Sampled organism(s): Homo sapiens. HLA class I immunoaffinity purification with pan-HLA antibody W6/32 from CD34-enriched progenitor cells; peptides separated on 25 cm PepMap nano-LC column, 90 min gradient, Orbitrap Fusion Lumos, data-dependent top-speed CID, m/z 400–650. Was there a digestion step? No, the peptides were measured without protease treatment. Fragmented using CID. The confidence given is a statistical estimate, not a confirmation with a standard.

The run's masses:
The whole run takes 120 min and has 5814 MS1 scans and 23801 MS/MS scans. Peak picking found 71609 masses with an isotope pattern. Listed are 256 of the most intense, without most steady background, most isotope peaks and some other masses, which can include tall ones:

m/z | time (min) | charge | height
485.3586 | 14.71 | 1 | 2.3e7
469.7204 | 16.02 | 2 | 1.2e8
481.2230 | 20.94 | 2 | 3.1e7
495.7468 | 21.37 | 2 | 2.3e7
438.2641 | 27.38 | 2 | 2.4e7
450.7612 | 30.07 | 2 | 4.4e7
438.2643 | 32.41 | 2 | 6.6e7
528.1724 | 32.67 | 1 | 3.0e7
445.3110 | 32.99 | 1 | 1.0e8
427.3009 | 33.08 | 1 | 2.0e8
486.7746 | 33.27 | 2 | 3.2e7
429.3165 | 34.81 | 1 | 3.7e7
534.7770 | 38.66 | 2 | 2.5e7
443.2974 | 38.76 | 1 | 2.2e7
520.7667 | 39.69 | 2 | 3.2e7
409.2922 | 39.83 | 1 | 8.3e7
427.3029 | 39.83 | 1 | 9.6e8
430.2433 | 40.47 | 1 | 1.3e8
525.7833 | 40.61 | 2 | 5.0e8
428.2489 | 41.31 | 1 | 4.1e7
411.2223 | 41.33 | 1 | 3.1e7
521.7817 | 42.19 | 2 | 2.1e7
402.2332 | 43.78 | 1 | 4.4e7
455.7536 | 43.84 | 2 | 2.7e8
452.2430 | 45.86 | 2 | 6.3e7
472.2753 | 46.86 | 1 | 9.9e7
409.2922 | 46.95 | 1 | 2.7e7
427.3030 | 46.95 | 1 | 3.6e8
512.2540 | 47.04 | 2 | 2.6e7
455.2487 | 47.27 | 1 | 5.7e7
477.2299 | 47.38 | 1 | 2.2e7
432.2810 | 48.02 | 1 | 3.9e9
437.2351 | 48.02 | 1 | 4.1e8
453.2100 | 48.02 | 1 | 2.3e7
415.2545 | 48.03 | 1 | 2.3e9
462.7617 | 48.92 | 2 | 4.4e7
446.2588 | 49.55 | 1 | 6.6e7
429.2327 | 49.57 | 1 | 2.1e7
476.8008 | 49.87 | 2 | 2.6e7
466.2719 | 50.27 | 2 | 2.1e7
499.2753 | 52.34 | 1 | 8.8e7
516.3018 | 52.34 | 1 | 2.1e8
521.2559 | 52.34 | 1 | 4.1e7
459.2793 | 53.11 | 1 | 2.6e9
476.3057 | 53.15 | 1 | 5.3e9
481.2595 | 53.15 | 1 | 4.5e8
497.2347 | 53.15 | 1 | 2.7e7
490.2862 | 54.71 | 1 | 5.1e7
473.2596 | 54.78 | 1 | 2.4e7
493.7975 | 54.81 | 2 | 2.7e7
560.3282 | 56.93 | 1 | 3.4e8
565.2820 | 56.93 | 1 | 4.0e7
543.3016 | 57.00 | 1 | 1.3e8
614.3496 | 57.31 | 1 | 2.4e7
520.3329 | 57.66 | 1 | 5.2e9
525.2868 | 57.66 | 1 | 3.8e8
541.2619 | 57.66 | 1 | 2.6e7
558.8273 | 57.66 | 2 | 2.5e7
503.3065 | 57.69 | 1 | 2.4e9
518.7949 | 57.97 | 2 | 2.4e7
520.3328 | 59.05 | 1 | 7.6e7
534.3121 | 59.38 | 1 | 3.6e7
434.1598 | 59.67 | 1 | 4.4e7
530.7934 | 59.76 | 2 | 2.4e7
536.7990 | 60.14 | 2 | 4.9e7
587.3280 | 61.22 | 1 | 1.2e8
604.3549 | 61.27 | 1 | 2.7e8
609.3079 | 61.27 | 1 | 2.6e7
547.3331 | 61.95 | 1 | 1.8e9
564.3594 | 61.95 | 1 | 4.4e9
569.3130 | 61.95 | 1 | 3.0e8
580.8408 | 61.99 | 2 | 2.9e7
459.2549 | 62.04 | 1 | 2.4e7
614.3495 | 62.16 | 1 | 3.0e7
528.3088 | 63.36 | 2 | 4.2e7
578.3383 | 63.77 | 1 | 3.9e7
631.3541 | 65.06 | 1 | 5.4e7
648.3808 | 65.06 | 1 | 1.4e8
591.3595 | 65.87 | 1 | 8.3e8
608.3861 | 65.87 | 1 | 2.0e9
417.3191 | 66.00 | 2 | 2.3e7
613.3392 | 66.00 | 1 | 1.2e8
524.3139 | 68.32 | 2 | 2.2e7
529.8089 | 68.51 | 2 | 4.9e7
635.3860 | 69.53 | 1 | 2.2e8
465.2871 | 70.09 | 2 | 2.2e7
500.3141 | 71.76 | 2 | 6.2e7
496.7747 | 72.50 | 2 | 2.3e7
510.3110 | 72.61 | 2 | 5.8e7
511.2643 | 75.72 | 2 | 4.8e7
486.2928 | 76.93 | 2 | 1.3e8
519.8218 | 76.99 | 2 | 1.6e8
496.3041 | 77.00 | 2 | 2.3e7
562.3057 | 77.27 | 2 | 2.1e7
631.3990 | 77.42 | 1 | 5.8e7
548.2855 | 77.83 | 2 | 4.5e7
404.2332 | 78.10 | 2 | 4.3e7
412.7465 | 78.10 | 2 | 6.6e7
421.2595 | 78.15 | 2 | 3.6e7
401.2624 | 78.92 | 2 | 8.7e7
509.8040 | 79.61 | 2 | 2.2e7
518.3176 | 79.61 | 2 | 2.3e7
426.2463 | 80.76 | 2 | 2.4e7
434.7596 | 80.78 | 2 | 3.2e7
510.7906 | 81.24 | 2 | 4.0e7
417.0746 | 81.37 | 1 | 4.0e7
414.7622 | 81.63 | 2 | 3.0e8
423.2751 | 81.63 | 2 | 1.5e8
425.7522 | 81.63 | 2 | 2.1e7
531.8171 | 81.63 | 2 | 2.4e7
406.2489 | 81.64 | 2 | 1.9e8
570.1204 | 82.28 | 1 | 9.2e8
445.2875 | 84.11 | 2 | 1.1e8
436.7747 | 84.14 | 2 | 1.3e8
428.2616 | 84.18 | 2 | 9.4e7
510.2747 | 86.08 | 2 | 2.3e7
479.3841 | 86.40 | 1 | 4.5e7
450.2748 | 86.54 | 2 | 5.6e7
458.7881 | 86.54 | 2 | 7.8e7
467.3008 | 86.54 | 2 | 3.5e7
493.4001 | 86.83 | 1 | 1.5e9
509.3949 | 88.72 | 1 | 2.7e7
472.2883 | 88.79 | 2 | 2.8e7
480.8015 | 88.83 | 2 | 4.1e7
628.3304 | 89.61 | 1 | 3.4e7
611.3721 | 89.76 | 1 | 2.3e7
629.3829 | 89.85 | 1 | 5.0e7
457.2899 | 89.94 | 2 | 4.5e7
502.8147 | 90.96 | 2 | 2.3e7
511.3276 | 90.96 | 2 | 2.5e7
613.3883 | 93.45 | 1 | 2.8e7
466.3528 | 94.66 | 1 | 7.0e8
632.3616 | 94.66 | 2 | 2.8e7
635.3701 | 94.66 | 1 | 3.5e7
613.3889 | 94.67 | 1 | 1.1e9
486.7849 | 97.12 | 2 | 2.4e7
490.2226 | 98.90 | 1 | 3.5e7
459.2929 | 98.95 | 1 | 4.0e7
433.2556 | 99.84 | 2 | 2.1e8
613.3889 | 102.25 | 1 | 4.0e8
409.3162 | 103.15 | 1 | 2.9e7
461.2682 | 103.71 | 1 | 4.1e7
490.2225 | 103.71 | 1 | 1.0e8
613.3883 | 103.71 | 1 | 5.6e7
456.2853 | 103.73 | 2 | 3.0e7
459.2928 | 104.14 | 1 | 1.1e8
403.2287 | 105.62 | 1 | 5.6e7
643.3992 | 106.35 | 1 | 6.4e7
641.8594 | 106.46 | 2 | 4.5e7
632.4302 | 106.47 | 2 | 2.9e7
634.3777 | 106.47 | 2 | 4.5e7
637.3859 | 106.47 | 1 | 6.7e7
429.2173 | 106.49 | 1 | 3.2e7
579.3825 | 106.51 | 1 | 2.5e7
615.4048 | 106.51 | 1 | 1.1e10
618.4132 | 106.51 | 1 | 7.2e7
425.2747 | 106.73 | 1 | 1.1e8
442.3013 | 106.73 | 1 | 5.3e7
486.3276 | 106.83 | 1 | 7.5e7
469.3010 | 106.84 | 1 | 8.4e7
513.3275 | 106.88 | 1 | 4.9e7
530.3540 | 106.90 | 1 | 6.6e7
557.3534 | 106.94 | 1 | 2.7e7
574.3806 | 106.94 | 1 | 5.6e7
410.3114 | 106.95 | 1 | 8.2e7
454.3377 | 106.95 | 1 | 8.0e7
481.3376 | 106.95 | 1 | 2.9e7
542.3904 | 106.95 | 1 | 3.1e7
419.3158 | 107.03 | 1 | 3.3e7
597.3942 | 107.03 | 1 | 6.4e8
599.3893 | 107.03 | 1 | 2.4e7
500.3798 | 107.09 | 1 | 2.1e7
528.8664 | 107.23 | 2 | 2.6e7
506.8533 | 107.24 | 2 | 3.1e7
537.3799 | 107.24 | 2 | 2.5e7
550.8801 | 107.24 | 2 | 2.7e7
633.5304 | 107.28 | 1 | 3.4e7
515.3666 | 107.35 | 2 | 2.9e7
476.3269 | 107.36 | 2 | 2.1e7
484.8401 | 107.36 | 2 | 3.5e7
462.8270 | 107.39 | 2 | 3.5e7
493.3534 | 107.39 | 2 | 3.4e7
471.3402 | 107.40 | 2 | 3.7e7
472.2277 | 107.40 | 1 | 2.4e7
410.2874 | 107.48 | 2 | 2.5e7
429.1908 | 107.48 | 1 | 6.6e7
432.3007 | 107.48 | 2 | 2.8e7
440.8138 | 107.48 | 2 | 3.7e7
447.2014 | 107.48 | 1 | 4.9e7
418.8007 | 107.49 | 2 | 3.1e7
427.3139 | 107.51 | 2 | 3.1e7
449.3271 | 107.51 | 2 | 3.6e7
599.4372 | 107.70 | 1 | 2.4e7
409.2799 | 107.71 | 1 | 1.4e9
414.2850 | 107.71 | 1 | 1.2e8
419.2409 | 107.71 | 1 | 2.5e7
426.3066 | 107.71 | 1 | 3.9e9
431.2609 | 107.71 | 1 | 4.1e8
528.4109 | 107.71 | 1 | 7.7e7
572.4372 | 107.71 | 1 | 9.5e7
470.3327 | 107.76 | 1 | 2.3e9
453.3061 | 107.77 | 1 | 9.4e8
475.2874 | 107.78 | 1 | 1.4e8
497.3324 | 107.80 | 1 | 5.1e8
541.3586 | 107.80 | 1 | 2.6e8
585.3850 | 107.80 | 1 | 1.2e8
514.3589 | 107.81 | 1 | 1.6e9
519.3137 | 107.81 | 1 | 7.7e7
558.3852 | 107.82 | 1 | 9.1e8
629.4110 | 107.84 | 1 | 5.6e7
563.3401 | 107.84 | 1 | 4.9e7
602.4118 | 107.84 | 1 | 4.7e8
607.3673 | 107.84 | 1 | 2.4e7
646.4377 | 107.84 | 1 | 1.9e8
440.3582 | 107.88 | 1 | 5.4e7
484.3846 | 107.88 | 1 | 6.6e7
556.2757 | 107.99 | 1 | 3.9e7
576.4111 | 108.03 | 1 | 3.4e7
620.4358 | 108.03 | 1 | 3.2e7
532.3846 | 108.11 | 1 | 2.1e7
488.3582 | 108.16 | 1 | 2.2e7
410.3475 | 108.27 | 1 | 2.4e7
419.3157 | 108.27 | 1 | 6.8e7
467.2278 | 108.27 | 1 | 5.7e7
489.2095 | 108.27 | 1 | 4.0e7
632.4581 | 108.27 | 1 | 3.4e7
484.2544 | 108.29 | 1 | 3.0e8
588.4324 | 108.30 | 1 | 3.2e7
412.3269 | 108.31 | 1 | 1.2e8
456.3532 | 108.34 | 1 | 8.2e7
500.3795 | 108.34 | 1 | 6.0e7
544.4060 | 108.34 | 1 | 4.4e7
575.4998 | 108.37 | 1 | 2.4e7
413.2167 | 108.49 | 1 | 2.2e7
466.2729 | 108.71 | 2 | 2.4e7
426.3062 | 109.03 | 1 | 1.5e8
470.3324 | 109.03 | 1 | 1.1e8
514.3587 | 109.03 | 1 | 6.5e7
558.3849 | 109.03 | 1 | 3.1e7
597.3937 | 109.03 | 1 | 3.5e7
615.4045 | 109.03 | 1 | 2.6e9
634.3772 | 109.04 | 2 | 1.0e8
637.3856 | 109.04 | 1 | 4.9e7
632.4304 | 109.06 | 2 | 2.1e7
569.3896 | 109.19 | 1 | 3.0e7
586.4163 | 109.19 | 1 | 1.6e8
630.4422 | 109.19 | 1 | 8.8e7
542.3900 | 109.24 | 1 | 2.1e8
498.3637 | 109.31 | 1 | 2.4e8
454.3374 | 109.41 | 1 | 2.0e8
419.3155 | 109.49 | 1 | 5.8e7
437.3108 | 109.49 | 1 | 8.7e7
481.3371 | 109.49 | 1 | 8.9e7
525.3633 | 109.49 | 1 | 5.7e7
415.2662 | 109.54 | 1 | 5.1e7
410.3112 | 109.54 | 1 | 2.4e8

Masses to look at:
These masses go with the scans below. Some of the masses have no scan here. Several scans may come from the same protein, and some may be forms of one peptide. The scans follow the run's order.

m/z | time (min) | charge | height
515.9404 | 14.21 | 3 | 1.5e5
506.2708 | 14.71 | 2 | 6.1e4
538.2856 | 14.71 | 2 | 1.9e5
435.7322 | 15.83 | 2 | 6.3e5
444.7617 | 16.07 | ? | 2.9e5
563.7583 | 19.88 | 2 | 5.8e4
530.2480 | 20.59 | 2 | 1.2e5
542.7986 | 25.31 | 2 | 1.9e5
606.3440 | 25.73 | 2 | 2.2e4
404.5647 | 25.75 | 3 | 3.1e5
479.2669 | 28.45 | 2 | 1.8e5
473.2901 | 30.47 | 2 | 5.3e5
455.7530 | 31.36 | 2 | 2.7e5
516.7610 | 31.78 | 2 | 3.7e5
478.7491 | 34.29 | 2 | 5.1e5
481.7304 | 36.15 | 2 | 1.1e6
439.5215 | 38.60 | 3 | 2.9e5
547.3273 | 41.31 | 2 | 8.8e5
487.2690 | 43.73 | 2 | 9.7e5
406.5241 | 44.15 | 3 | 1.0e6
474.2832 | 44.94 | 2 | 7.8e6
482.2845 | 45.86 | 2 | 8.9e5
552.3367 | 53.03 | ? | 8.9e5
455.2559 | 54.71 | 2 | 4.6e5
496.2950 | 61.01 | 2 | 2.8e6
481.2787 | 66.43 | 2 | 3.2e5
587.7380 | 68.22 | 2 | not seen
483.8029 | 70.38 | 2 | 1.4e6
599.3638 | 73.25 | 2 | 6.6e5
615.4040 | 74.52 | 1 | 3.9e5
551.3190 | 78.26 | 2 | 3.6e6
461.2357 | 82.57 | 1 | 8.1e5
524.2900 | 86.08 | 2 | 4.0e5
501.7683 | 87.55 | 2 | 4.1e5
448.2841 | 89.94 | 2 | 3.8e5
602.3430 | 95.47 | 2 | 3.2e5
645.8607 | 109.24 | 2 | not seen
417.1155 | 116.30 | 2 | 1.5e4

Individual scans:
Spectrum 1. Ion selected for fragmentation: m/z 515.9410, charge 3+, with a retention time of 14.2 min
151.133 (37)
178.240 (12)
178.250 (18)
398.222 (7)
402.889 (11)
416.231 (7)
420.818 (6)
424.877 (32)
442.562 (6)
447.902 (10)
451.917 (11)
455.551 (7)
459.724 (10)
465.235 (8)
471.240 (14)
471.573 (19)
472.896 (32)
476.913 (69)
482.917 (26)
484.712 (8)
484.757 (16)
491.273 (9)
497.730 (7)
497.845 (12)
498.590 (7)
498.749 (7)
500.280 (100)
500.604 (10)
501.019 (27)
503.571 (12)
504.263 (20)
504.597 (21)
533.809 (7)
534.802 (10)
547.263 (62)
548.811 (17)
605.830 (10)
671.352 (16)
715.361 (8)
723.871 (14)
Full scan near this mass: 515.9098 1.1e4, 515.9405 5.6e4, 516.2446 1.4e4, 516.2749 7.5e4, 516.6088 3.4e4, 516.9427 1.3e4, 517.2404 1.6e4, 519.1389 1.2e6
Fragment matches: 715.361 -> y6; 500.280 -> y8++ +KR; 547.263 -> b4; 416.231 -> b6++ +KR; 484.757 -> b7++ +H; 548.811 -> b8++ +K; 605.830 -> b9++ +N; 671.352 -> b10++ +M; 491.273 -> y8-H2O++
Proposed peptide: NRFEKRHKNMSV
Chance of being right: 0.99

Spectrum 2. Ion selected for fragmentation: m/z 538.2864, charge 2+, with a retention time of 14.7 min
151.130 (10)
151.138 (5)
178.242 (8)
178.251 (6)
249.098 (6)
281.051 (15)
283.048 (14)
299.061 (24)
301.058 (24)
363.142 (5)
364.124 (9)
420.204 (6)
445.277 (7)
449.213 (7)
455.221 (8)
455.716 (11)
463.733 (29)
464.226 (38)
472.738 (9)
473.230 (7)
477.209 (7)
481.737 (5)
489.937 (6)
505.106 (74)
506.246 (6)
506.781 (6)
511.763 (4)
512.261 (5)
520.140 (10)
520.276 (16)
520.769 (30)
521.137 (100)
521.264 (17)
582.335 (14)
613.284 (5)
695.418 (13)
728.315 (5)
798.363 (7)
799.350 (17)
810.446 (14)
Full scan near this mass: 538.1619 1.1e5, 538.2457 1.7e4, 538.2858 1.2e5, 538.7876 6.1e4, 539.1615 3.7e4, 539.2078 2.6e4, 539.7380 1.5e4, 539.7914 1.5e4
Fragment matches: 445.277 -> y4; 582.335 -> y5 +H; 695.418 -> y6 +I; 810.446 -> y7 +D; 472.738 -> b8++; 249.098 -> b2-NH3; 363.142 -> b3-H2O; 364.124 -> b3-NH3; 477.209 -> b4-NH3; 613.284 -> b5-H2O; 728.315 -> b6-NH3; 798.363 -> b7-H2O; 799.350 -> b7-NH3; 463.733 -> b8-H2O++; 464.226 -> b8-NH3++
Proposed peptide: QHDIHNAKL
Chance of being right: 0.99

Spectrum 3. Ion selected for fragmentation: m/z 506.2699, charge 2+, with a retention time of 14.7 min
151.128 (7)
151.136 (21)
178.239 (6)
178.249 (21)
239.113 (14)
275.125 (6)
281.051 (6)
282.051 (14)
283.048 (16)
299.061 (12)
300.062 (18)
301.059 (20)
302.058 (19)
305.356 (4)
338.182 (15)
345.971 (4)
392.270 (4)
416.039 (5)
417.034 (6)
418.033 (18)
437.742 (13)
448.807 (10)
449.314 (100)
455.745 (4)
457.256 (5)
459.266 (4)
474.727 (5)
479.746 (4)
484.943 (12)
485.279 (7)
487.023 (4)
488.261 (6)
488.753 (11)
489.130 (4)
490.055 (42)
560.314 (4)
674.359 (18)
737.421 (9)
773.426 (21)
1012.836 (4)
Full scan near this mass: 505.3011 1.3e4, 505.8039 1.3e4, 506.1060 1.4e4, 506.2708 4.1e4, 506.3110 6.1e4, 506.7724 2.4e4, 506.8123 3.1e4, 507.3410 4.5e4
Fragment matches: 459.266 -> y4; 560.314 -> y5 +T; 674.359 -> y6 +N; 773.426 -> y7 +V; 455.745 -> y8++ +H; 239.113 -> b2 +TH; 338.182 -> b3 +V
Proposed peptide: THVNTGRNL
Chance of being right: 0.99

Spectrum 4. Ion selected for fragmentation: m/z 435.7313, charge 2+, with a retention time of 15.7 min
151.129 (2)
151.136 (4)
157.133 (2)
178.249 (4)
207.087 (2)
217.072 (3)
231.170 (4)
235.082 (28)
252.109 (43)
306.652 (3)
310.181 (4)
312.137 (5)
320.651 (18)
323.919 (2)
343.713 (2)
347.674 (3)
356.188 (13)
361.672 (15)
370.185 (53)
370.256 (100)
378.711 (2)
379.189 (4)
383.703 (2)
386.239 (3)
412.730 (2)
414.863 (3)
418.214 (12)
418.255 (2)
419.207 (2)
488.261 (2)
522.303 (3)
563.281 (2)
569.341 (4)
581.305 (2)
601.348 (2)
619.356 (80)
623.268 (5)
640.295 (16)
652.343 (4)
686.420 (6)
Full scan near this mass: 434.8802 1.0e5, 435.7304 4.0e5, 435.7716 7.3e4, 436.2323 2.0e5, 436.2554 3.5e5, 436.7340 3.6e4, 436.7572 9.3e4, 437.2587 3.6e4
Fragment matches: 231.170 -> y2 +VL; 522.303 -> y5 +PGH; 619.356 -> y6 +P; 310.181 -> y6++; 378.711 -> y7++ +H; 252.109 -> b2 +NH; 640.295 -> b6; 320.651 -> b6++; 370.185 -> b7++ +V; 235.082 -> b2-NH3; 623.268 -> b6-NH3; 312.137 -> b6-NH3++; 361.672 -> b7-NH3++; 488.261 -> int. PPGHV
Proposed peptide: NHPPGHVL
Chance of being right: 0.99

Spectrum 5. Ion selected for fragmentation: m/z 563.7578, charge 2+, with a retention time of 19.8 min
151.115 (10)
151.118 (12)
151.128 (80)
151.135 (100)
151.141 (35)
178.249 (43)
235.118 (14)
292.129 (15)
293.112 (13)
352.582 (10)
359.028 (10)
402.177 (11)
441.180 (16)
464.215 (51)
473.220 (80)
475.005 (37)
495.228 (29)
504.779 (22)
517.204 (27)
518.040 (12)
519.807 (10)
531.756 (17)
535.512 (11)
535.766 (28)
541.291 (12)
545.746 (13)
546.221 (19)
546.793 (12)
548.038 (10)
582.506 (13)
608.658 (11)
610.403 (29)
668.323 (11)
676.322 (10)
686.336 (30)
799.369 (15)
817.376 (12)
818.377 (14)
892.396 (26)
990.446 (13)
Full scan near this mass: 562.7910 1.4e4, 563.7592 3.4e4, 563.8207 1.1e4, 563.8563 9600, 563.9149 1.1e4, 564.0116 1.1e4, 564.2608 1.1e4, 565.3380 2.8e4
Fragment matches: 441.180 -> y3 +MQY; 892.396 -> y7; 495.228 -> y8++ +P; 235.118 -> b2 +HP; 686.336 -> b6; 817.376 -> b7 +M; 473.220 -> b8++ +Q; 292.129 -> y2-H2O; 293.112 -> y2-NH3; 668.323 -> b6-H2O; 799.369 -> b7-H2O; 464.215 -> b8-H2O++
Proposed peptide: HPSQHVMQY
Chance of being right: 0.99

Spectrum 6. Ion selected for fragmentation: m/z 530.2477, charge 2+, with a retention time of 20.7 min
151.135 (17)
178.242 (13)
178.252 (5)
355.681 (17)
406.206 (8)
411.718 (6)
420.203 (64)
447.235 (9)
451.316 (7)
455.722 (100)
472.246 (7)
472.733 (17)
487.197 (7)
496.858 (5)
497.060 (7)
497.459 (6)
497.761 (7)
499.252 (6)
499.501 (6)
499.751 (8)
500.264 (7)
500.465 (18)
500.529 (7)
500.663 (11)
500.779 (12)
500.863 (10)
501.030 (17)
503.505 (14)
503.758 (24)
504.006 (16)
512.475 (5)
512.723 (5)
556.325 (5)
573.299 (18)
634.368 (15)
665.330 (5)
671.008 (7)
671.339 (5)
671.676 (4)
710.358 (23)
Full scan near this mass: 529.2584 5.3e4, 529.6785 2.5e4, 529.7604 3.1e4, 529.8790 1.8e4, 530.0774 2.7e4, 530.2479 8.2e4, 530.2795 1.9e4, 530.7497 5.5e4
Fragment matches: 487.197 -> y4; 472.733 -> y8++; 573.299 -> b5; 710.358 -> b6 +H; 355.681 -> b6++; 420.203 -> b7++ +E; 455.722 -> b8++ +A
Proposed peptide: DRTSIHEAM
Chance of being right: 0.99

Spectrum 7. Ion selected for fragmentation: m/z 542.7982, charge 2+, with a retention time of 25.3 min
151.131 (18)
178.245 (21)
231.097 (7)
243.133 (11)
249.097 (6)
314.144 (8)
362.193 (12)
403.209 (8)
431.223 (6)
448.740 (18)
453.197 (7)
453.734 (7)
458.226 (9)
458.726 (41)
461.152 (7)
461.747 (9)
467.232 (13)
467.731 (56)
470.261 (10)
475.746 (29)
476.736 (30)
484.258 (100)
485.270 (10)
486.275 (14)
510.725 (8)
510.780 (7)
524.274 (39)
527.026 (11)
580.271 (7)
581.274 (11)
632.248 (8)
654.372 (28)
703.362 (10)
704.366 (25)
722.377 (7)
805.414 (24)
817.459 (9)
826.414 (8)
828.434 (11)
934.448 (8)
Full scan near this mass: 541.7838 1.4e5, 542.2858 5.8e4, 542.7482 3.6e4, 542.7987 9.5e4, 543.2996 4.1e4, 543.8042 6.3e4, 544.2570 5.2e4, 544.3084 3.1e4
Fragment matches: 431.223 -> y4; 828.434 -> y7 +HFI; 654.372 -> b5; 448.740 -> b7++ +NQ; 484.258 -> b8++ +A; 475.746 -> b8-NH3++; 314.144 -> int. NQA
Proposed peptide: KQHFINQAV
Chance of being right: 0.99

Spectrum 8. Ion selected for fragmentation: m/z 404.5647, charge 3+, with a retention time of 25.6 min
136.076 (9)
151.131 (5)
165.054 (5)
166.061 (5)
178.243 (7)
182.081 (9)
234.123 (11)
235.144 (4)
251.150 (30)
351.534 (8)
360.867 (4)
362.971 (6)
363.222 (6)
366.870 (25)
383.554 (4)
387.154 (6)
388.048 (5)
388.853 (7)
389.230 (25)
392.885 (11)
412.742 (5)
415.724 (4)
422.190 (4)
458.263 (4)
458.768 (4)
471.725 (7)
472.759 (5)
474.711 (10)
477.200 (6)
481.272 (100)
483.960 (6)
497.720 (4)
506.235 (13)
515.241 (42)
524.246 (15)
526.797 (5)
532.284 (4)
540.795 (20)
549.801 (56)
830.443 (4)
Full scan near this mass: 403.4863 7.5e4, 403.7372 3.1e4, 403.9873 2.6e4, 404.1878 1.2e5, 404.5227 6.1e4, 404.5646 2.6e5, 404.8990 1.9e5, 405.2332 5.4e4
Fragment matches: 412.742 -> y6++; 481.272 -> y7++ +H; 549.801 -> y8++ +H; 366.870 -> y8+++; 251.150 -> b2 +IH; 540.795 -> b8++; 472.759 -> y7-NH3++; 532.284 -> b8-NH3++
Proposed peptide: IHHRFKNFL
Chance of being right: 0.99

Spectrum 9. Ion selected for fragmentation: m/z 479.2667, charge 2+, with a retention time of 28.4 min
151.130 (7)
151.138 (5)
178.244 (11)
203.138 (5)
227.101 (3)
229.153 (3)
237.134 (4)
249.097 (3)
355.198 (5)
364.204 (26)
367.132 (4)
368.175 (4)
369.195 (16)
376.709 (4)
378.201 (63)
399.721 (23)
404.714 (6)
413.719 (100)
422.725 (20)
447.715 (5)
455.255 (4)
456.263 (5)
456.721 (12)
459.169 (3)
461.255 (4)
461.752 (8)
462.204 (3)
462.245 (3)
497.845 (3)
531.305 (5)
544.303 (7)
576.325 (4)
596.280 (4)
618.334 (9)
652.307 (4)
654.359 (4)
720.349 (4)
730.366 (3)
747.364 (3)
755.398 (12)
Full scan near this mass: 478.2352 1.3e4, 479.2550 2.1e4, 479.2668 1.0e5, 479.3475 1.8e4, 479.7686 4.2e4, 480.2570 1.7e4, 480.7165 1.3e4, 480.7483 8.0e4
Fragment matches: 203.138 -> y2 +AL; 654.359 -> y7; 531.305 -> b5; 618.334 -> b6 +S; 755.398 -> b7 +H; 378.201 -> b7++; 413.719 -> b8++ +A; 369.195 -> b7-H2O++; 404.714 -> b8-H2O++
Proposed peptide: FRGGLSHAL
Chance of being right: 0.98

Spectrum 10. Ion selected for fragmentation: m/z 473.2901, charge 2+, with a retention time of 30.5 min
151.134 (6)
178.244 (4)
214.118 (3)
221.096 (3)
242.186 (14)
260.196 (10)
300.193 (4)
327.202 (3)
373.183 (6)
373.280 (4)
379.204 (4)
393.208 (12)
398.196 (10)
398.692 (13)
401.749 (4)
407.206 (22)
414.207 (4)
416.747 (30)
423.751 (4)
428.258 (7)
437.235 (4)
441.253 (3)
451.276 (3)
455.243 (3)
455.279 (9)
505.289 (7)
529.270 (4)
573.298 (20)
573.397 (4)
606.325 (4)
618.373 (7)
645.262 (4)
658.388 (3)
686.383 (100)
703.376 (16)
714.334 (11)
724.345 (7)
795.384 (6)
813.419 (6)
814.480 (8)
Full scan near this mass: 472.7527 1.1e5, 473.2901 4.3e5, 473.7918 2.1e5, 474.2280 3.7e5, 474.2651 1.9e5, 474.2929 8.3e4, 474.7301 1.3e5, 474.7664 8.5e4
Fragment matches: 260.196 -> y2 +KL; 373.280 -> y3 +L; 573.397 -> y5 +TV; 373.183 -> b3 +TRD; 573.298 -> b5 +TV; 686.383 -> b6 +L; 814.480 -> b7 +K; 242.186 -> y2-H2O; 658.388 -> a6
Proposed peptide: TRDTVLKL
Chance of being right: 0.60
Also possible: SERISLKL 0.35

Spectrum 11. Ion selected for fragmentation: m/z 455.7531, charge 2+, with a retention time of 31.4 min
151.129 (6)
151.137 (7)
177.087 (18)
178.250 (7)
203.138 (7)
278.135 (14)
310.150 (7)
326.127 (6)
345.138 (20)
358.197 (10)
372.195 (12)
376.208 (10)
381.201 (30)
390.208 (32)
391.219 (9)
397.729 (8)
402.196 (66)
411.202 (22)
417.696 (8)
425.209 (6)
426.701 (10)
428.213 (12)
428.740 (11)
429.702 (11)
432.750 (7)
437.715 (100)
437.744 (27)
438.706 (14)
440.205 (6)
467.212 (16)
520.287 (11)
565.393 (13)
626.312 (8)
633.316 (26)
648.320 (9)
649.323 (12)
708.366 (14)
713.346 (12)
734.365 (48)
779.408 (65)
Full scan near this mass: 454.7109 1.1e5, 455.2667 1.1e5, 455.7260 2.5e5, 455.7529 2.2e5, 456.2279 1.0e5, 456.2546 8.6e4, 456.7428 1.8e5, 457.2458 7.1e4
Fragment matches: 203.138 -> y2 +AL; 391.219 -> y4 +ST; 520.287 -> b4; 708.366 -> b6 +ST; 779.408 -> b7 +A; 390.208 -> b7++; 381.201 -> b7-H2O++
Proposed peptide: TRVYSTAL
Chance of being right: 0.85
Likely co-fragmented peptide: GHMPPLTSA (2+, m/z 455.73): 177.087 -> y2; 278.135 -> y3; 326.127 -> b3; 633.316 -> b6; 734.365 -> b7

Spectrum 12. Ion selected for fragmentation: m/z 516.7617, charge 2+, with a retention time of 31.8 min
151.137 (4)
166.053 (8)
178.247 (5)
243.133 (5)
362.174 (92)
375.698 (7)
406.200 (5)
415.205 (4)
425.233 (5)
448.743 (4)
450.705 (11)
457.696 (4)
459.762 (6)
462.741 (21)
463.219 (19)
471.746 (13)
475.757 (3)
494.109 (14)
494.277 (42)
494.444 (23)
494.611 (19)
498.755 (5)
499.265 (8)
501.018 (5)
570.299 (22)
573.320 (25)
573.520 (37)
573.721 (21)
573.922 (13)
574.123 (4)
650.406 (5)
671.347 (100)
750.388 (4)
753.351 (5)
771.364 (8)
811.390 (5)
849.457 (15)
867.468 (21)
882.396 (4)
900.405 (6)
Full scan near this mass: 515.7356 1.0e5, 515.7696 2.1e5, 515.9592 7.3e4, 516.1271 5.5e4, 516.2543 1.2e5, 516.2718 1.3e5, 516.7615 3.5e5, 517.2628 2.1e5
Fragment matches: 166.053 -> y1 +M(+15.99); 362.174 -> y3 +PV; 463.219 -> y4 +T; 499.265 -> b4; 570.299 -> b5 +A; 671.347 -> b6 +T; 867.468 -> b8 +PV; 750.388 -> b7-H2O; 375.698 -> b7-H2O++; 849.457 -> b8-H2O; 425.233 -> b8-H2O++
Proposed peptide: NRDLATPVM(+15.99)
Chance of being right: 0.99

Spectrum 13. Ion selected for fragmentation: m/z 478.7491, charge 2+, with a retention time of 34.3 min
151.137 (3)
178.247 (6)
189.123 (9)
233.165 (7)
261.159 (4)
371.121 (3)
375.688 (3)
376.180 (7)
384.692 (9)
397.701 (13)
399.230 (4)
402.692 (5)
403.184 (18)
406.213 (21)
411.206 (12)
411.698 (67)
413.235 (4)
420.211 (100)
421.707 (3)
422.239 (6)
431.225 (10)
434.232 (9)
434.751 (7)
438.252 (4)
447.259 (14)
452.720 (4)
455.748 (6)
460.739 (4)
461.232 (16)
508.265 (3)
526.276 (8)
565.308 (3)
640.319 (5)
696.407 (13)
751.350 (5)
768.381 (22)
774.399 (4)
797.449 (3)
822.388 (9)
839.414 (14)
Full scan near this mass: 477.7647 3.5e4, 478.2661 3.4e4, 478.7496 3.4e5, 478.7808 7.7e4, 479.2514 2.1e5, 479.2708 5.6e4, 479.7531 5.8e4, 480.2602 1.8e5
Compared with scan 7, this peptide measures about 128.10 Da lighter. The peaks in common include scan 7's y4. Moved by the same mass, divided by the ion's charge: scan 7's b5 to 526.276 (b4 here), b7++ to 384.692 (b6++ here), b8++ to 420.211 (b7++ here).
Fragment matches: 189.123 -> y2 +AV; 431.225 -> y4 +NQ; 526.276 -> b4; 640.319 -> b5 +N; 768.381 -> b6 +Q; 384.692 -> b6++; 839.414 -> b7 +A; 420.211 -> b7++; 508.265 -> b4-H2O; 751.350 -> b6-NH3; 375.688 -> b6-H2O++; 376.180 -> b6-NH3++; 822.388 -> b7-NH3; 411.206 -> b7-H2O++; 411.698 -> b7-NH3++; 233.165 -> int. FI-CO; 261.159 -> int. FI
Proposed peptide: QHFINQAV
Chance of being right: 0.90

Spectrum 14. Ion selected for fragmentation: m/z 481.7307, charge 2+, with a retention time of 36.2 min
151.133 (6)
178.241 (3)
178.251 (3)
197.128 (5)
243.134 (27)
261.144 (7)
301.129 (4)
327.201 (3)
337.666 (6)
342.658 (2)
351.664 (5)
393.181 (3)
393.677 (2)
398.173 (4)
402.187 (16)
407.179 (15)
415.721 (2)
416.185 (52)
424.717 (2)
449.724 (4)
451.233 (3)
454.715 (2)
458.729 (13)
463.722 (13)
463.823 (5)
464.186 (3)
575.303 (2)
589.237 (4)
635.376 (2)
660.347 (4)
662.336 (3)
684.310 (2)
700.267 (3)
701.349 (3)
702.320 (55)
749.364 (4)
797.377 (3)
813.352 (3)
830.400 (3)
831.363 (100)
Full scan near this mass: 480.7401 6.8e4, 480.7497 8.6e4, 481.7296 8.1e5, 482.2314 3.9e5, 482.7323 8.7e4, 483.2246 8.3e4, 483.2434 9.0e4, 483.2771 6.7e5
Fragment matches: 261.144 -> y2 +EL; 575.303 -> y6; 662.336 -> y7 +S; 301.129 -> b2 +YH; 589.237 -> b6; 702.320 -> b7 +L; 351.664 -> b7++; 831.363 -> b8 +E; 416.185 -> b8++; 243.134 -> y2-H2O; 684.310 -> b7-H2O; 342.658 -> b7-H2O++; 813.352 -> b8-H2O; 407.179 -> b8-H2O++
Proposed peptide: YHSSGGLEL
Chance of being right: 0.99

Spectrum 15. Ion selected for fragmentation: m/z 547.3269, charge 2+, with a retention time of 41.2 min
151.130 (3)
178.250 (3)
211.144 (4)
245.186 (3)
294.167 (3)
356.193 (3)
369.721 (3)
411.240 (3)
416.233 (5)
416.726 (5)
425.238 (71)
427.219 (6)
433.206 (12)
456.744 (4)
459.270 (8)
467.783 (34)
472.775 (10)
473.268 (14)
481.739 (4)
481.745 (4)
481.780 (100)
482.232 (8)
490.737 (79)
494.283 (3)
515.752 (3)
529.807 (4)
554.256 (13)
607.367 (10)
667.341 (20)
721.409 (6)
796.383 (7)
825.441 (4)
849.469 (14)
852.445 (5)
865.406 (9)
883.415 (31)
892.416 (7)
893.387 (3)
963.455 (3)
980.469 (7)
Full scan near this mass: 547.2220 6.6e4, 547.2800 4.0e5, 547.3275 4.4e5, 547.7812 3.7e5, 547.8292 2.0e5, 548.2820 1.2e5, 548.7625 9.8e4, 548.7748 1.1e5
Fragment matches: 245.186 -> y2 +IL; 294.167 -> b2 +HR; 494.283 -> b4 +TV; 607.367 -> b5 +L; 721.409 -> b6 +N; 849.469 -> b7 +Q; 425.238 -> b7++; 481.780 -> b8++ +I; 416.233 -> b7-H2O++; 416.726 -> b7-NH3++; 472.775 -> b8-H2O++; 473.268 -> b8-NH3++; 356.193 -> int. LNQ
Proposed peptide: HRTVLNQIL
Chance of being right: 0.99
Likely co-fragmented peptide: LPSELERSY (2+, m/z 547.28): 211.144 -> b2; 427.219 -> b4; 554.256 -> y4; 667.341 -> y5; 796.383 -> y6; 825.441 -> b7; 883.415 -> y7; 980.469 -> y8

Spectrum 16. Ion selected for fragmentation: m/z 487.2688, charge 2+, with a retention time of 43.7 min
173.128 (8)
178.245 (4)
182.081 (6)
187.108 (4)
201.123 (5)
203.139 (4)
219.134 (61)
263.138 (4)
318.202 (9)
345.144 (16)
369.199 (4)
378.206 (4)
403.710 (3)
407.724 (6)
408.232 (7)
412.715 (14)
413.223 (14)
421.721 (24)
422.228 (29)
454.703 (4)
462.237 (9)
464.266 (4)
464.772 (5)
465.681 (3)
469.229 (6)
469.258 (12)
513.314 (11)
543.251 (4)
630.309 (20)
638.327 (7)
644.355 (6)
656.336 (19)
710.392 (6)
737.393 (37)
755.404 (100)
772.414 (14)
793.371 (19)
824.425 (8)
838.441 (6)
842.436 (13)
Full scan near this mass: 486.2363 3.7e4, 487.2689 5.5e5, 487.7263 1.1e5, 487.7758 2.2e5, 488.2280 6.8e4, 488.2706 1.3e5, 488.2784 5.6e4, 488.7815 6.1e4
Fragment matches: 219.134 -> y2 +SL; 318.202 -> y3 +V; 543.251 -> b5; 656.336 -> b6 +L; 755.404 -> b7 +V; 378.206 -> b7++; 842.436 -> b8 +S; 421.721 -> b8++; 201.123 -> y2-H2O; 638.327 -> b6-H2O; 737.393 -> b7-H2O; 369.199 -> b7-H2O++; 824.425 -> b8-H2O; 412.715 -> b8-H2O++; 187.108 -> int. VS
Proposed peptide: EREGALVSL
Chance of being right: 0.99

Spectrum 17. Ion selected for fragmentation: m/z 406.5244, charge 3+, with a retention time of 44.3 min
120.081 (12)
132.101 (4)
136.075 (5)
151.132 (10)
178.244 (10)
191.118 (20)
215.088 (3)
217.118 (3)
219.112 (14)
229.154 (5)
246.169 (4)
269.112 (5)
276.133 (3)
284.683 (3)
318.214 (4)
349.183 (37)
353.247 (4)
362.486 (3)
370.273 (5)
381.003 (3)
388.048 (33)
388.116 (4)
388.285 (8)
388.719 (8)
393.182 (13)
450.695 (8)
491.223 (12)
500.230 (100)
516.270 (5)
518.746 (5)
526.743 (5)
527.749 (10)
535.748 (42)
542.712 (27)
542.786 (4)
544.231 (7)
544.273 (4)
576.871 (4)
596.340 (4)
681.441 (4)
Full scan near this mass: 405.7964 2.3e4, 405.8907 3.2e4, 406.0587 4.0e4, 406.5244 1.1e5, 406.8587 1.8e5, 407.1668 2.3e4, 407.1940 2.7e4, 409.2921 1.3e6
Fragment matches: 269.112 -> y2 +SY; 393.182 -> y6++; 450.695 -> y7++ +D; 500.230 -> y8++ +V; 535.748 -> y9++ +A; 219.112 -> b2 +FA; 518.746 -> b9++; 491.223 -> y8-H2O++; 526.743 -> y9-H2O++; 191.118 -> a2; 120.081 -> imm F; 136.075 -> imm Y
Proposed peptide: FAVDLEHHSY
Chance of being right: 0.99

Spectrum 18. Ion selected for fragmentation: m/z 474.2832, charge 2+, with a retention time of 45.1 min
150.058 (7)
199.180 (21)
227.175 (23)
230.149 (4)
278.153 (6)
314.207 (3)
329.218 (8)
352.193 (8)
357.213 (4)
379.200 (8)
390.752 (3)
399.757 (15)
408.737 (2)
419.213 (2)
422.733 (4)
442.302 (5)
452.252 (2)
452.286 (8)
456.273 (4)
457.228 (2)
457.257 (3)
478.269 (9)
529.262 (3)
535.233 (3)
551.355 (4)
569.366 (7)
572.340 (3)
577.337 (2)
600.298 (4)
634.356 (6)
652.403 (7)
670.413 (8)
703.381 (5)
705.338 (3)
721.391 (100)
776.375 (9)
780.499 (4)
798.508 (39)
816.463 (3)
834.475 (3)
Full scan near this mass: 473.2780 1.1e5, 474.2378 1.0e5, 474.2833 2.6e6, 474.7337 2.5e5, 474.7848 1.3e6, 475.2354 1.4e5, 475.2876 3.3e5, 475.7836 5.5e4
Fragment matches: 150.058 -> y1 +M; 278.153 -> y2 +K; 379.200 -> y3 +T; 478.269 -> y4 +V; 577.337 -> y5 +V; 634.356 -> y6 +G; 721.391 -> y7 +S; 834.475 -> y8 +L; 227.175 -> b2 +IL; 314.207 -> b3 +S; 569.366 -> b6 +GVV; 670.413 -> b7 +T; 798.508 -> b8 +K; 399.757 -> b8++; 703.381 -> y7-H2O; 352.193 -> y7-H2O++; 816.463 -> y8-H2O; 408.737 -> y8-H2O++; 452.286 -> b5-H2O; 551.355 -> b6-H2O; 652.403 -> b7-H2O; 780.499 -> b8-H2O; 390.752 -> b8-H2O++; 199.180 -> a2; 230.149 -> int. TK; 329.218 -> int. VTK; 357.213 -> int. LSGV
Proposed peptide: ILSGVVTKM
Chance of being right: 0.99

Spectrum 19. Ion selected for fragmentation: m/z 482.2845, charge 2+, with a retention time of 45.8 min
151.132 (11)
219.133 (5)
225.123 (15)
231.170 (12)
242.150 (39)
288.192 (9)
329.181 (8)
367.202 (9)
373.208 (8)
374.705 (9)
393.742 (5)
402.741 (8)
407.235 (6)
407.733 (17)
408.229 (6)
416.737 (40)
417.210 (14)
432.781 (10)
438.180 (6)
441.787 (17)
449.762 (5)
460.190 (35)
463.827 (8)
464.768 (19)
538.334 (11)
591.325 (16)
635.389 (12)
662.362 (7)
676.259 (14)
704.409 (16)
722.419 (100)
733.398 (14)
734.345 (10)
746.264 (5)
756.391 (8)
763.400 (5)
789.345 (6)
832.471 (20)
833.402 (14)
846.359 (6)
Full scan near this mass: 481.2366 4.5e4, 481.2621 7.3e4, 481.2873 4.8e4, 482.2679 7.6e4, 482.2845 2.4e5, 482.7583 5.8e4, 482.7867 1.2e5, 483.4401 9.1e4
Fragment matches: 231.170 -> y2 +VL; 538.334 -> y5 +HVA; 635.389 -> y6 +P; 722.419 -> y7 +S; 242.150 -> b2 +IQ; 329.181 -> b3 +S; 662.362 -> b6 +PHV; 733.398 -> b7 +A; 367.202 -> b7++; 832.471 -> b8 +V; 416.737 -> b8++; 704.409 -> y7-H2O; 225.123 -> b2-NH3; 407.733 -> b8-H2O++
Proposed peptide: IQSPHVAVL
Chance of being right: 0.99

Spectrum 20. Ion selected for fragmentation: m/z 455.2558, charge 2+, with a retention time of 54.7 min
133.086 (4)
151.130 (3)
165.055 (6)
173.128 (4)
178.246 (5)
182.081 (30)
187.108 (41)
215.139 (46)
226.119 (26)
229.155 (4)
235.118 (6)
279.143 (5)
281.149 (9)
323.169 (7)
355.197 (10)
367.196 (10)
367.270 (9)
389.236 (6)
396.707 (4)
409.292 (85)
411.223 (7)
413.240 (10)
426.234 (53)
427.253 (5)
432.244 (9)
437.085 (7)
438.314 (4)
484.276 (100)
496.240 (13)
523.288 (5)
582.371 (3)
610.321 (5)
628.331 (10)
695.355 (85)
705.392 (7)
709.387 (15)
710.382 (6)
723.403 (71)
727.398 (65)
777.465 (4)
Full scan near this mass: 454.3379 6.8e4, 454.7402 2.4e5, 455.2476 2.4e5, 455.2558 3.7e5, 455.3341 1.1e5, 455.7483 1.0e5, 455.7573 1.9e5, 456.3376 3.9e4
Fragment matches: 187.108 -> y2 +PA; 484.276 -> y5 +PSI; 709.387 -> y7 +PQ; 426.234 -> b4; 523.288 -> b5 +P; 610.321 -> b6 +S; 723.403 -> b7 +I; 705.392 -> b7-H2O; 173.128 -> a2; 323.169 -> int. PQP
Proposed peptide: SLPQPSIPA
Chance of being right: 0.99

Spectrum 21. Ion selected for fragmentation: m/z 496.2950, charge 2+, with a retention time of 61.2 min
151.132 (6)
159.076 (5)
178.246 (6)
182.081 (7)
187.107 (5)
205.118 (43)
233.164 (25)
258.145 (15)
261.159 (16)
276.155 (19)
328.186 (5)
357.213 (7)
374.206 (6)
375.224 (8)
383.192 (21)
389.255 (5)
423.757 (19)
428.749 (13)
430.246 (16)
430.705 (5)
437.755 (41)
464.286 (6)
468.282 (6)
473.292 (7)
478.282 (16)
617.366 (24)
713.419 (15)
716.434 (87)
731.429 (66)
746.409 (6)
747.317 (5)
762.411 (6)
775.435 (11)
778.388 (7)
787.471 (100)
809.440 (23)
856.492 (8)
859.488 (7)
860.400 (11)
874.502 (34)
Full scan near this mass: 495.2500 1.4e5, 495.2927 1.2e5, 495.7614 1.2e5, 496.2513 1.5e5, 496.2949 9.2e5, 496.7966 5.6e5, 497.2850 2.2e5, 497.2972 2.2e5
Fragment matches: 205.118 -> y2 +SV; 276.155 -> y3 +A; 375.224 -> y4 +V; 731.429 -> y7 +KDL; 261.159 -> b2 +FL; 389.255 -> b3 +K; 617.366 -> b5 +DL; 716.434 -> b6 +V; 787.471 -> b7 +A; 874.502 -> b8 +S; 437.755 -> b8++; 187.107 -> y2-H2O; 258.145 -> y3-H2O; 357.213 -> y4-H2O; 713.419 -> y7-H2O; 856.492 -> b8-H2O; 428.749 -> b8-H2O++; 233.164 -> a2; 159.076 -> int. AS; 328.186 -> int. DLV
Proposed peptide: FLKDLVASV
Chance of being right: 0.99

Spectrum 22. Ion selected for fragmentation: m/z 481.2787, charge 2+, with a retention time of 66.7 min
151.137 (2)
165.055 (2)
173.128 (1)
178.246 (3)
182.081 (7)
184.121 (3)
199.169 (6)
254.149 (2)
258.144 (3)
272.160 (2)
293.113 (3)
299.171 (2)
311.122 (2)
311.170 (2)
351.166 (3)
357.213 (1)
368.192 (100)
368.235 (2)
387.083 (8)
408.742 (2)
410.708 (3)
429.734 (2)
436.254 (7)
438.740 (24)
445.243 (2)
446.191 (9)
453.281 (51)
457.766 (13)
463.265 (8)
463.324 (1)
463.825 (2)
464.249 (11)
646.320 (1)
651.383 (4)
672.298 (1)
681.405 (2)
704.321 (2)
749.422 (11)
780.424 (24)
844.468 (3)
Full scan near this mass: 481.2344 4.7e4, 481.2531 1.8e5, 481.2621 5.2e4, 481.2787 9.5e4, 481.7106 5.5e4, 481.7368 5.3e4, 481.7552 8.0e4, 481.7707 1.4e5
Fragment matches: no ion series assigned
Proposed peptide: no peptide assigned

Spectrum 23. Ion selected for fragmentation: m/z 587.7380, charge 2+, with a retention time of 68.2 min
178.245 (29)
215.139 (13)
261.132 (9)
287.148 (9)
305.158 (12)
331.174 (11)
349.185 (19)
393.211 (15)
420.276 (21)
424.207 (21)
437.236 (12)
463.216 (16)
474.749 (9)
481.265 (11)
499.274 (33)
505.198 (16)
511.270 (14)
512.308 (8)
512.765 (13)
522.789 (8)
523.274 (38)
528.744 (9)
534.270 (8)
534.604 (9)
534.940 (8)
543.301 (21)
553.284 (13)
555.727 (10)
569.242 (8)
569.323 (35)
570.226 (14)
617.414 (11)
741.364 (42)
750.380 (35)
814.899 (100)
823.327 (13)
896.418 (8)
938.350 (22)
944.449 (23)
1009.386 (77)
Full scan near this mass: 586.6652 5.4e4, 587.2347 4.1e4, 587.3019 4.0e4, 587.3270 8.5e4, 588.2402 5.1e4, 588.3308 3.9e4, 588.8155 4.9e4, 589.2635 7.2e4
Fragment matches: 505.198 -> b4; 823.327 -> b7 +NGF; 938.350 -> b8 +D; 1009.386 -> b9 +A
Proposed peptide: YPDENGFDAF
Chance of being right: 0.90

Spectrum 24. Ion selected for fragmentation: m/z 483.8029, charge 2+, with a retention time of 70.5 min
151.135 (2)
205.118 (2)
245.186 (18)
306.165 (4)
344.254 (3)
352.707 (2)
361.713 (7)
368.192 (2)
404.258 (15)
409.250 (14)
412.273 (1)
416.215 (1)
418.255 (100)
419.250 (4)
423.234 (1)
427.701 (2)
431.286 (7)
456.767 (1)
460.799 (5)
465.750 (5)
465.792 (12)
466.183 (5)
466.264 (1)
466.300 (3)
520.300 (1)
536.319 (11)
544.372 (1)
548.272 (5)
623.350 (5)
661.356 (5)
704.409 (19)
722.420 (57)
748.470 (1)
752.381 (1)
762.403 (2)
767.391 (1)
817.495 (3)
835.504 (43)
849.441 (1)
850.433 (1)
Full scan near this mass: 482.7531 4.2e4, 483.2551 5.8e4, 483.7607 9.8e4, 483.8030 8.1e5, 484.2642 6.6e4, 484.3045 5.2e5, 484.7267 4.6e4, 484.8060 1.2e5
Fragment matches: 245.186 -> y2 +LL; 344.254 -> y3 +V; 431.286 -> y4 +S; 544.372 -> y5 +L; 423.234 -> b4; 536.319 -> b5 +L; 623.350 -> b6 +S; 722.420 -> b7 +V; 361.713 -> b7++; 835.504 -> b8 +L; 418.255 -> b8++; 704.409 -> b7-H2O; 352.707 -> b7-H2O++; 817.495 -> b8-H2O; 409.250 -> b8-H2O++
Proposed peptide: THALLSVLL
Chance of being right: 0.99

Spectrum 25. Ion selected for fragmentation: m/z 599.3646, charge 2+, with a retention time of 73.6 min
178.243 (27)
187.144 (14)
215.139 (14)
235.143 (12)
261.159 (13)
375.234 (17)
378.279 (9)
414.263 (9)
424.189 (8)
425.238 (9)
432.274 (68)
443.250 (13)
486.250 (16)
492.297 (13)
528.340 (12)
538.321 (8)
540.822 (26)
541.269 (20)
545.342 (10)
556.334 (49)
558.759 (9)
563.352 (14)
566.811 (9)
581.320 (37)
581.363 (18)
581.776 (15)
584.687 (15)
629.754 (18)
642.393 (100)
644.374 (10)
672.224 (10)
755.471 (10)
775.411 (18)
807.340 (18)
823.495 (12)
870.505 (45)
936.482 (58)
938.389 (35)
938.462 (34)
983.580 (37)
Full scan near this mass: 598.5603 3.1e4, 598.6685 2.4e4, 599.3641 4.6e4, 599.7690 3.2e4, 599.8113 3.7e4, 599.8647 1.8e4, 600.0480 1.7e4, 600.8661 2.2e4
Fragment matches: 375.234 -> y3 +TRV; 545.342 -> y5 +GI; 642.393 -> y6 +P; 755.471 -> y7 +L; 870.505 -> y8 +D; 983.580 -> y9 +I; 492.297 -> y9++; 215.139 -> b2 +TI; 443.250 -> b4 +ID; 556.334 -> b5 +L; 823.495 -> b8 +PGI; 540.822 -> b10++ +TR; 425.238 -> b4-H2O; 538.321 -> b5-H2O; 187.144 -> a2; 528.340 -> a5
Proposed peptide: TIIDLPGITRV
Chance of being right: 0.85
Also possible: TLIDLPGITRV 0.15

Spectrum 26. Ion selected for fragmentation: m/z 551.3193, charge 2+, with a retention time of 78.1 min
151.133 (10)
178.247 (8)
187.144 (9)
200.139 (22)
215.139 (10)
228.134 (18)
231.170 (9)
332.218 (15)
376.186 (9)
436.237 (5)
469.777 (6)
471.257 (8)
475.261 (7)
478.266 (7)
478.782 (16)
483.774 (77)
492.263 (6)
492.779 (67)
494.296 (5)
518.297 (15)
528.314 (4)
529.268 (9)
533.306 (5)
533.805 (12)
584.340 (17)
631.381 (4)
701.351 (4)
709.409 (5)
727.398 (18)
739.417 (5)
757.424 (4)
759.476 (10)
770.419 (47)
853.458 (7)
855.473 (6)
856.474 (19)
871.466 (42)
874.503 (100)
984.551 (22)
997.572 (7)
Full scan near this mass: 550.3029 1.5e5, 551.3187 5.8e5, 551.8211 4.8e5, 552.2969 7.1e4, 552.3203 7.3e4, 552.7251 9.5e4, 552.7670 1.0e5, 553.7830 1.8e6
Fragment matches: 231.170 -> y2 +LV; 332.218 -> y3 +T; 518.297 -> y4 +W; 631.381 -> y5 +L; 759.476 -> y6 +K; 874.503 -> y7 +D; 494.296 -> y8++ +L; 228.134 -> b2 +NL; 471.257 -> b4 +DK; 584.340 -> b5 +L; 770.419 -> b6 +W; 871.466 -> b7 +T; 436.237 -> b7++; 984.551 -> b8 +L; 492.779 -> b8++; 853.458 -> b7-H2O; 483.774 -> b8-H2O++; 200.139 -> a2; 187.144 -> int. TL-CO; 215.139 -> int. TL
Proposed peptide: NLDKLWTLV
Chance of being right: 0.99

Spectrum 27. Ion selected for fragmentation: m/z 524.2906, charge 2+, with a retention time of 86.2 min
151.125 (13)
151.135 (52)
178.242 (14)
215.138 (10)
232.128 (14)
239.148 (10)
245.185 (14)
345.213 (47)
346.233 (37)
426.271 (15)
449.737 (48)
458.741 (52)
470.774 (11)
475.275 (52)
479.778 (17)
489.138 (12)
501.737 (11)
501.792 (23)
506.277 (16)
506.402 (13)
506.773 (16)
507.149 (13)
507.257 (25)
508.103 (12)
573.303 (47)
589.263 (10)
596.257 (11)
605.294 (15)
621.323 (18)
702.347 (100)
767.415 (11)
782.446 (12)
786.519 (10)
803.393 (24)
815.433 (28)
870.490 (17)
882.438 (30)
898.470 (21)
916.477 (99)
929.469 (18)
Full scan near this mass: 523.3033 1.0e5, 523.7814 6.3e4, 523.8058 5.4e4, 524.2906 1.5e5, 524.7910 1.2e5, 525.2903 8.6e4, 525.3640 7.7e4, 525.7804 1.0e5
Fragment matches: 245.185 -> y2 +LL; 346.233 -> y3 +T; 475.275 -> y4 +E; 573.303 -> b5; 702.347 -> b6 +E; 803.393 -> b7 +T; 916.477 -> b8 +L; 898.470 -> b8-H2O
Proposed peptide: WLSSVETLL
Chance of being right: 0.99

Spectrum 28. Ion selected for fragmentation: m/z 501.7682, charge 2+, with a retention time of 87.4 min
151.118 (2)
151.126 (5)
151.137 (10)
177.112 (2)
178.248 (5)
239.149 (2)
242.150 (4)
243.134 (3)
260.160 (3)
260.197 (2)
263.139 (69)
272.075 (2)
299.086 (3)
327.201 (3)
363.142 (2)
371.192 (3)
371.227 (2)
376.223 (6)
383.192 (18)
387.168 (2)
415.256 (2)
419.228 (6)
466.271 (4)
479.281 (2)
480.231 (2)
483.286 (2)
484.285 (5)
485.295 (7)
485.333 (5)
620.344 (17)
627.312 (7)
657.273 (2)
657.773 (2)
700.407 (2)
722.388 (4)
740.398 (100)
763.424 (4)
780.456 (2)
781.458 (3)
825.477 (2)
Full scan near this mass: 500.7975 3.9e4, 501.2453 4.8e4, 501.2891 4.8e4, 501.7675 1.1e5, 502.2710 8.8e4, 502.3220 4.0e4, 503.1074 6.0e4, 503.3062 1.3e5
Fragment matches: 263.139 -> y2 +PF; 376.223 -> y3 +L; 620.344 -> y5 +PF; 383.192 -> b4; 627.312 -> b6 +PF; 740.398 -> b7 +L; 722.388 -> b7-H2O
Proposed peptide: SPPTPFLPF
Chance of being right: 0.90

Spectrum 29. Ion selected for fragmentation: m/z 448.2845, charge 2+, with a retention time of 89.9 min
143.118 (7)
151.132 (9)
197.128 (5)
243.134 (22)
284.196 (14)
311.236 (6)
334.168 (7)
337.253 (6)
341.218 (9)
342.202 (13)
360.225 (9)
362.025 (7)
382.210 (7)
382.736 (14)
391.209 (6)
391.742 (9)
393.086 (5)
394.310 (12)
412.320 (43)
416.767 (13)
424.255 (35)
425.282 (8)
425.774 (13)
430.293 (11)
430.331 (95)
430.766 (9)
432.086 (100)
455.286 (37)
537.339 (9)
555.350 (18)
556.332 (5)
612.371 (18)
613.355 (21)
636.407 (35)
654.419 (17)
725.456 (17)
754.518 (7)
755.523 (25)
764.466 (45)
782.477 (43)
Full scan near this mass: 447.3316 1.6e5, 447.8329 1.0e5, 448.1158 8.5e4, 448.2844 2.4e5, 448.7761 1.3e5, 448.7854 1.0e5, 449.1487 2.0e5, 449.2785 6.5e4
Fragment matches: 555.350 -> y5; 612.371 -> y6 +G; 725.456 -> y7 +I; 782.477 -> y8 +G; 284.196 -> b3 +IGI; 341.218 -> b4 +G; 537.339 -> b6 +PV; 764.466 -> b8 +LN; 342.202 -> y3-NH3; 143.118 -> a2; 424.255 -> int. PVLN
Proposed peptide: IGIGPVLNI
Chance of being right: 0.99

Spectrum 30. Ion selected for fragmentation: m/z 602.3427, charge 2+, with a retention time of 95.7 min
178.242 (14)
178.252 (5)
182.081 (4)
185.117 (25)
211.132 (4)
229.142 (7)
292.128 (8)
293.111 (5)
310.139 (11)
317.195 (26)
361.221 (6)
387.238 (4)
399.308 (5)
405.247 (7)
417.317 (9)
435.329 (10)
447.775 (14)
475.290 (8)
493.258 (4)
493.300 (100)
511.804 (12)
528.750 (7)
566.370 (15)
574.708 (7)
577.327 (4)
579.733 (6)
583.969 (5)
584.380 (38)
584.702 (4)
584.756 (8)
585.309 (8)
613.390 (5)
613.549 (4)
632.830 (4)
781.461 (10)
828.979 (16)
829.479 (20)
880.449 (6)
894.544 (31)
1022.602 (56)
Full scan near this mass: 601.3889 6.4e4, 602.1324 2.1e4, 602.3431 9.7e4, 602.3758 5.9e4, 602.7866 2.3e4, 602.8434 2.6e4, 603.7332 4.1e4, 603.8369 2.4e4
Fragment matches: 182.081 -> y1 +Y; 310.139 -> y2 +Q; 880.449 -> y7; 781.461 -> b7; 894.544 -> b8 +I; 1022.602 -> b9 +Q; 292.128 -> y2-H2O; 293.111 -> y2-NH3
Proposed peptide: IPIWGTLIQY
Chance of being right: 0.85
Also possible: ALPLWLSLQY 0.05

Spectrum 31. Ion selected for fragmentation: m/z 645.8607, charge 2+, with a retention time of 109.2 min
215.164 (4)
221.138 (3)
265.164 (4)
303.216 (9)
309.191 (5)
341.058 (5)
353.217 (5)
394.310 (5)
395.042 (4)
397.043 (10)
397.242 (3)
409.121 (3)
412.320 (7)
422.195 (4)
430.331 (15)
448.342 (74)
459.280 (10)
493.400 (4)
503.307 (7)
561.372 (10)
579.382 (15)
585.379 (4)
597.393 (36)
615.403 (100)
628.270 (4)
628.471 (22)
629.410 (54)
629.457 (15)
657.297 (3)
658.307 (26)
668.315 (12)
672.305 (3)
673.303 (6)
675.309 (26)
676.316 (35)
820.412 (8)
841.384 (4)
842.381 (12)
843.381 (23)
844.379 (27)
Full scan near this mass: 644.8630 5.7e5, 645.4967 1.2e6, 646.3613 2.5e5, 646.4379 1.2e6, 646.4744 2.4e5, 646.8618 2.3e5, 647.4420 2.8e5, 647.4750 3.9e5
Fragment matches: no ion series assigned
Proposed peptide: unidentified

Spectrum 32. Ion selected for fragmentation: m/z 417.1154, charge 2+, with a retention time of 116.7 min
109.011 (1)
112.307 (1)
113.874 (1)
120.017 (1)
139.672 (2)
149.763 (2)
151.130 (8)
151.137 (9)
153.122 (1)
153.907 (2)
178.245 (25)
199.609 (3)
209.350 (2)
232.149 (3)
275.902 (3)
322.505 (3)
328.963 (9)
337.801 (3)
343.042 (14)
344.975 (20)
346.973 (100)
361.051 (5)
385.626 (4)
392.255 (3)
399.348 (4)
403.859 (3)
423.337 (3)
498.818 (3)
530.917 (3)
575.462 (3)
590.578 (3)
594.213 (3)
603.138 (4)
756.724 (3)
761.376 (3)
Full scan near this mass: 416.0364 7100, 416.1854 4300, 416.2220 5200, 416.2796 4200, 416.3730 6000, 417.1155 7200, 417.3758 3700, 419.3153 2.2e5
Fragment matches: no ion series assigned
Proposed peptide: unknown

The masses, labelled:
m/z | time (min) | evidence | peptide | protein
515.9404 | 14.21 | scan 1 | NRFEKRHKNMSV | RPS11
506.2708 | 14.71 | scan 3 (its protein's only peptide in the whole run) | THVNTGRNL | SDF2 (rests on one peptide)
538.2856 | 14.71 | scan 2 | QHDIHNAKL | TXLNG
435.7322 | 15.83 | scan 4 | NHPPGHVL | HAUS5
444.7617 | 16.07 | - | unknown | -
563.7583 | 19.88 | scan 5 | HPSQHVMQY | TCF20
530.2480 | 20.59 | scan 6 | DRTSIHEAM | MCM2 (or a close relative)
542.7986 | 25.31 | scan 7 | KQHFINQAV | R3HDM4
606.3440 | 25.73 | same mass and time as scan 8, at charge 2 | IHHRFKNFL | MCM2
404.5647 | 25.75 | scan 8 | IHHRFKNFL | MCM2
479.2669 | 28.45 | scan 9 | FRGGLSHAL | TBC1D15
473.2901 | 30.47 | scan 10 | TRDTVLKL (uncertain) | HUWE1, if the peptide is right
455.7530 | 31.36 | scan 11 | TRVYSTAL | MYBBP1A
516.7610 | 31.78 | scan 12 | NRDLATPVM(+15.99) | TXLNG
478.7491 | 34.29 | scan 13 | QHFINQAV | R3HDM4
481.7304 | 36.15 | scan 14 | YHSSGGLEL | AKAP9
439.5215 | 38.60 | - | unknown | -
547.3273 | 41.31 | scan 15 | HRTVLNQIL | HUWE1
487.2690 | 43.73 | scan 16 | EREGALVSL | TMCO6
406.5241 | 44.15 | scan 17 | FAVDLEHHSY | EXOSC10
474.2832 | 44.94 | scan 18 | ILSGVVTKM | RPS11
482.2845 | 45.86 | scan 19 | IQSPHVAVL | TMCO6
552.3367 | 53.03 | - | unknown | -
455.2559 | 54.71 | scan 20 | SLPQPSIPA | WNK1
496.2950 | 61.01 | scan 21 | FLKDLVASV | DRAP1
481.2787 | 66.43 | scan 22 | unknown | -
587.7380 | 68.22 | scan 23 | YPDENGFDAF | NRDC
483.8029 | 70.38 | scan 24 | THALLSVLL | BAP1
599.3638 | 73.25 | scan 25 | TIIDLPGITRV | MX2 (or a close relative)
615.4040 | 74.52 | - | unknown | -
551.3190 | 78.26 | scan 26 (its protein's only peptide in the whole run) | NLDKLWTLV | RPL27A (rests on one peptide)
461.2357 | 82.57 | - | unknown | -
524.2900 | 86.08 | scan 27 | WLSSVETLL | HAUS5
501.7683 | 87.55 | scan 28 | SPPTPFLPF | DRAP1
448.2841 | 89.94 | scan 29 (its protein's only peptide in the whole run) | IGIGPVLNI | TMLHE (rests on one peptide)
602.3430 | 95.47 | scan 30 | IPIWGTLIQY | LPCAT1
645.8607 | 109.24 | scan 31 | unknown | -
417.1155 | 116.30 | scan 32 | unknown | -

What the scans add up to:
- Scans 1 and 18: 2 peptides of Small ribosomal subunit protein uS17 (RPS11, P62280). These scans cover residues 72-80 and 100-111 of its 158 residues.
- Scans 2 and 12: 2 peptides of Gamma-taxilin (TXLNG, Q9NUQ3). These scans cover residues 257-265 and 469-477 of its 528 residues.
- Scans 4 and 27: 2 peptides of HAUS augmin-like complex subunit 5 (HAUS5, O94927). These scans cover residues 227-235 and 237-244 of its 633 residues.
- Scans 6 and 8: 2 peptides of DNA replication licensing factor MCM2 (MCM2, P49736). These scans cover residues 195-203 and 596-604 of its 904 residues. 1 of the peptides could also come from a close relative.
- Scans 7 and 13: 2 peptides of R3H domain-containing protein 4 (R3HDM4, Q96D70). These scans cover residues 47-55 of its 268 residues.
- Scans 16 and 19: 2 peptides of Transmembrane and coiled-coil domain-containing protein 6 (TMCO6, Q96DC7). These scans cover residues 82-90 and 200-208 of its 493 residues.
- Scans 21 and 28: 2 peptides of Dr1-associated corepressor (DRAP1, Q14919). These scans cover residues 82-90 and 171-179 of its 205 residues.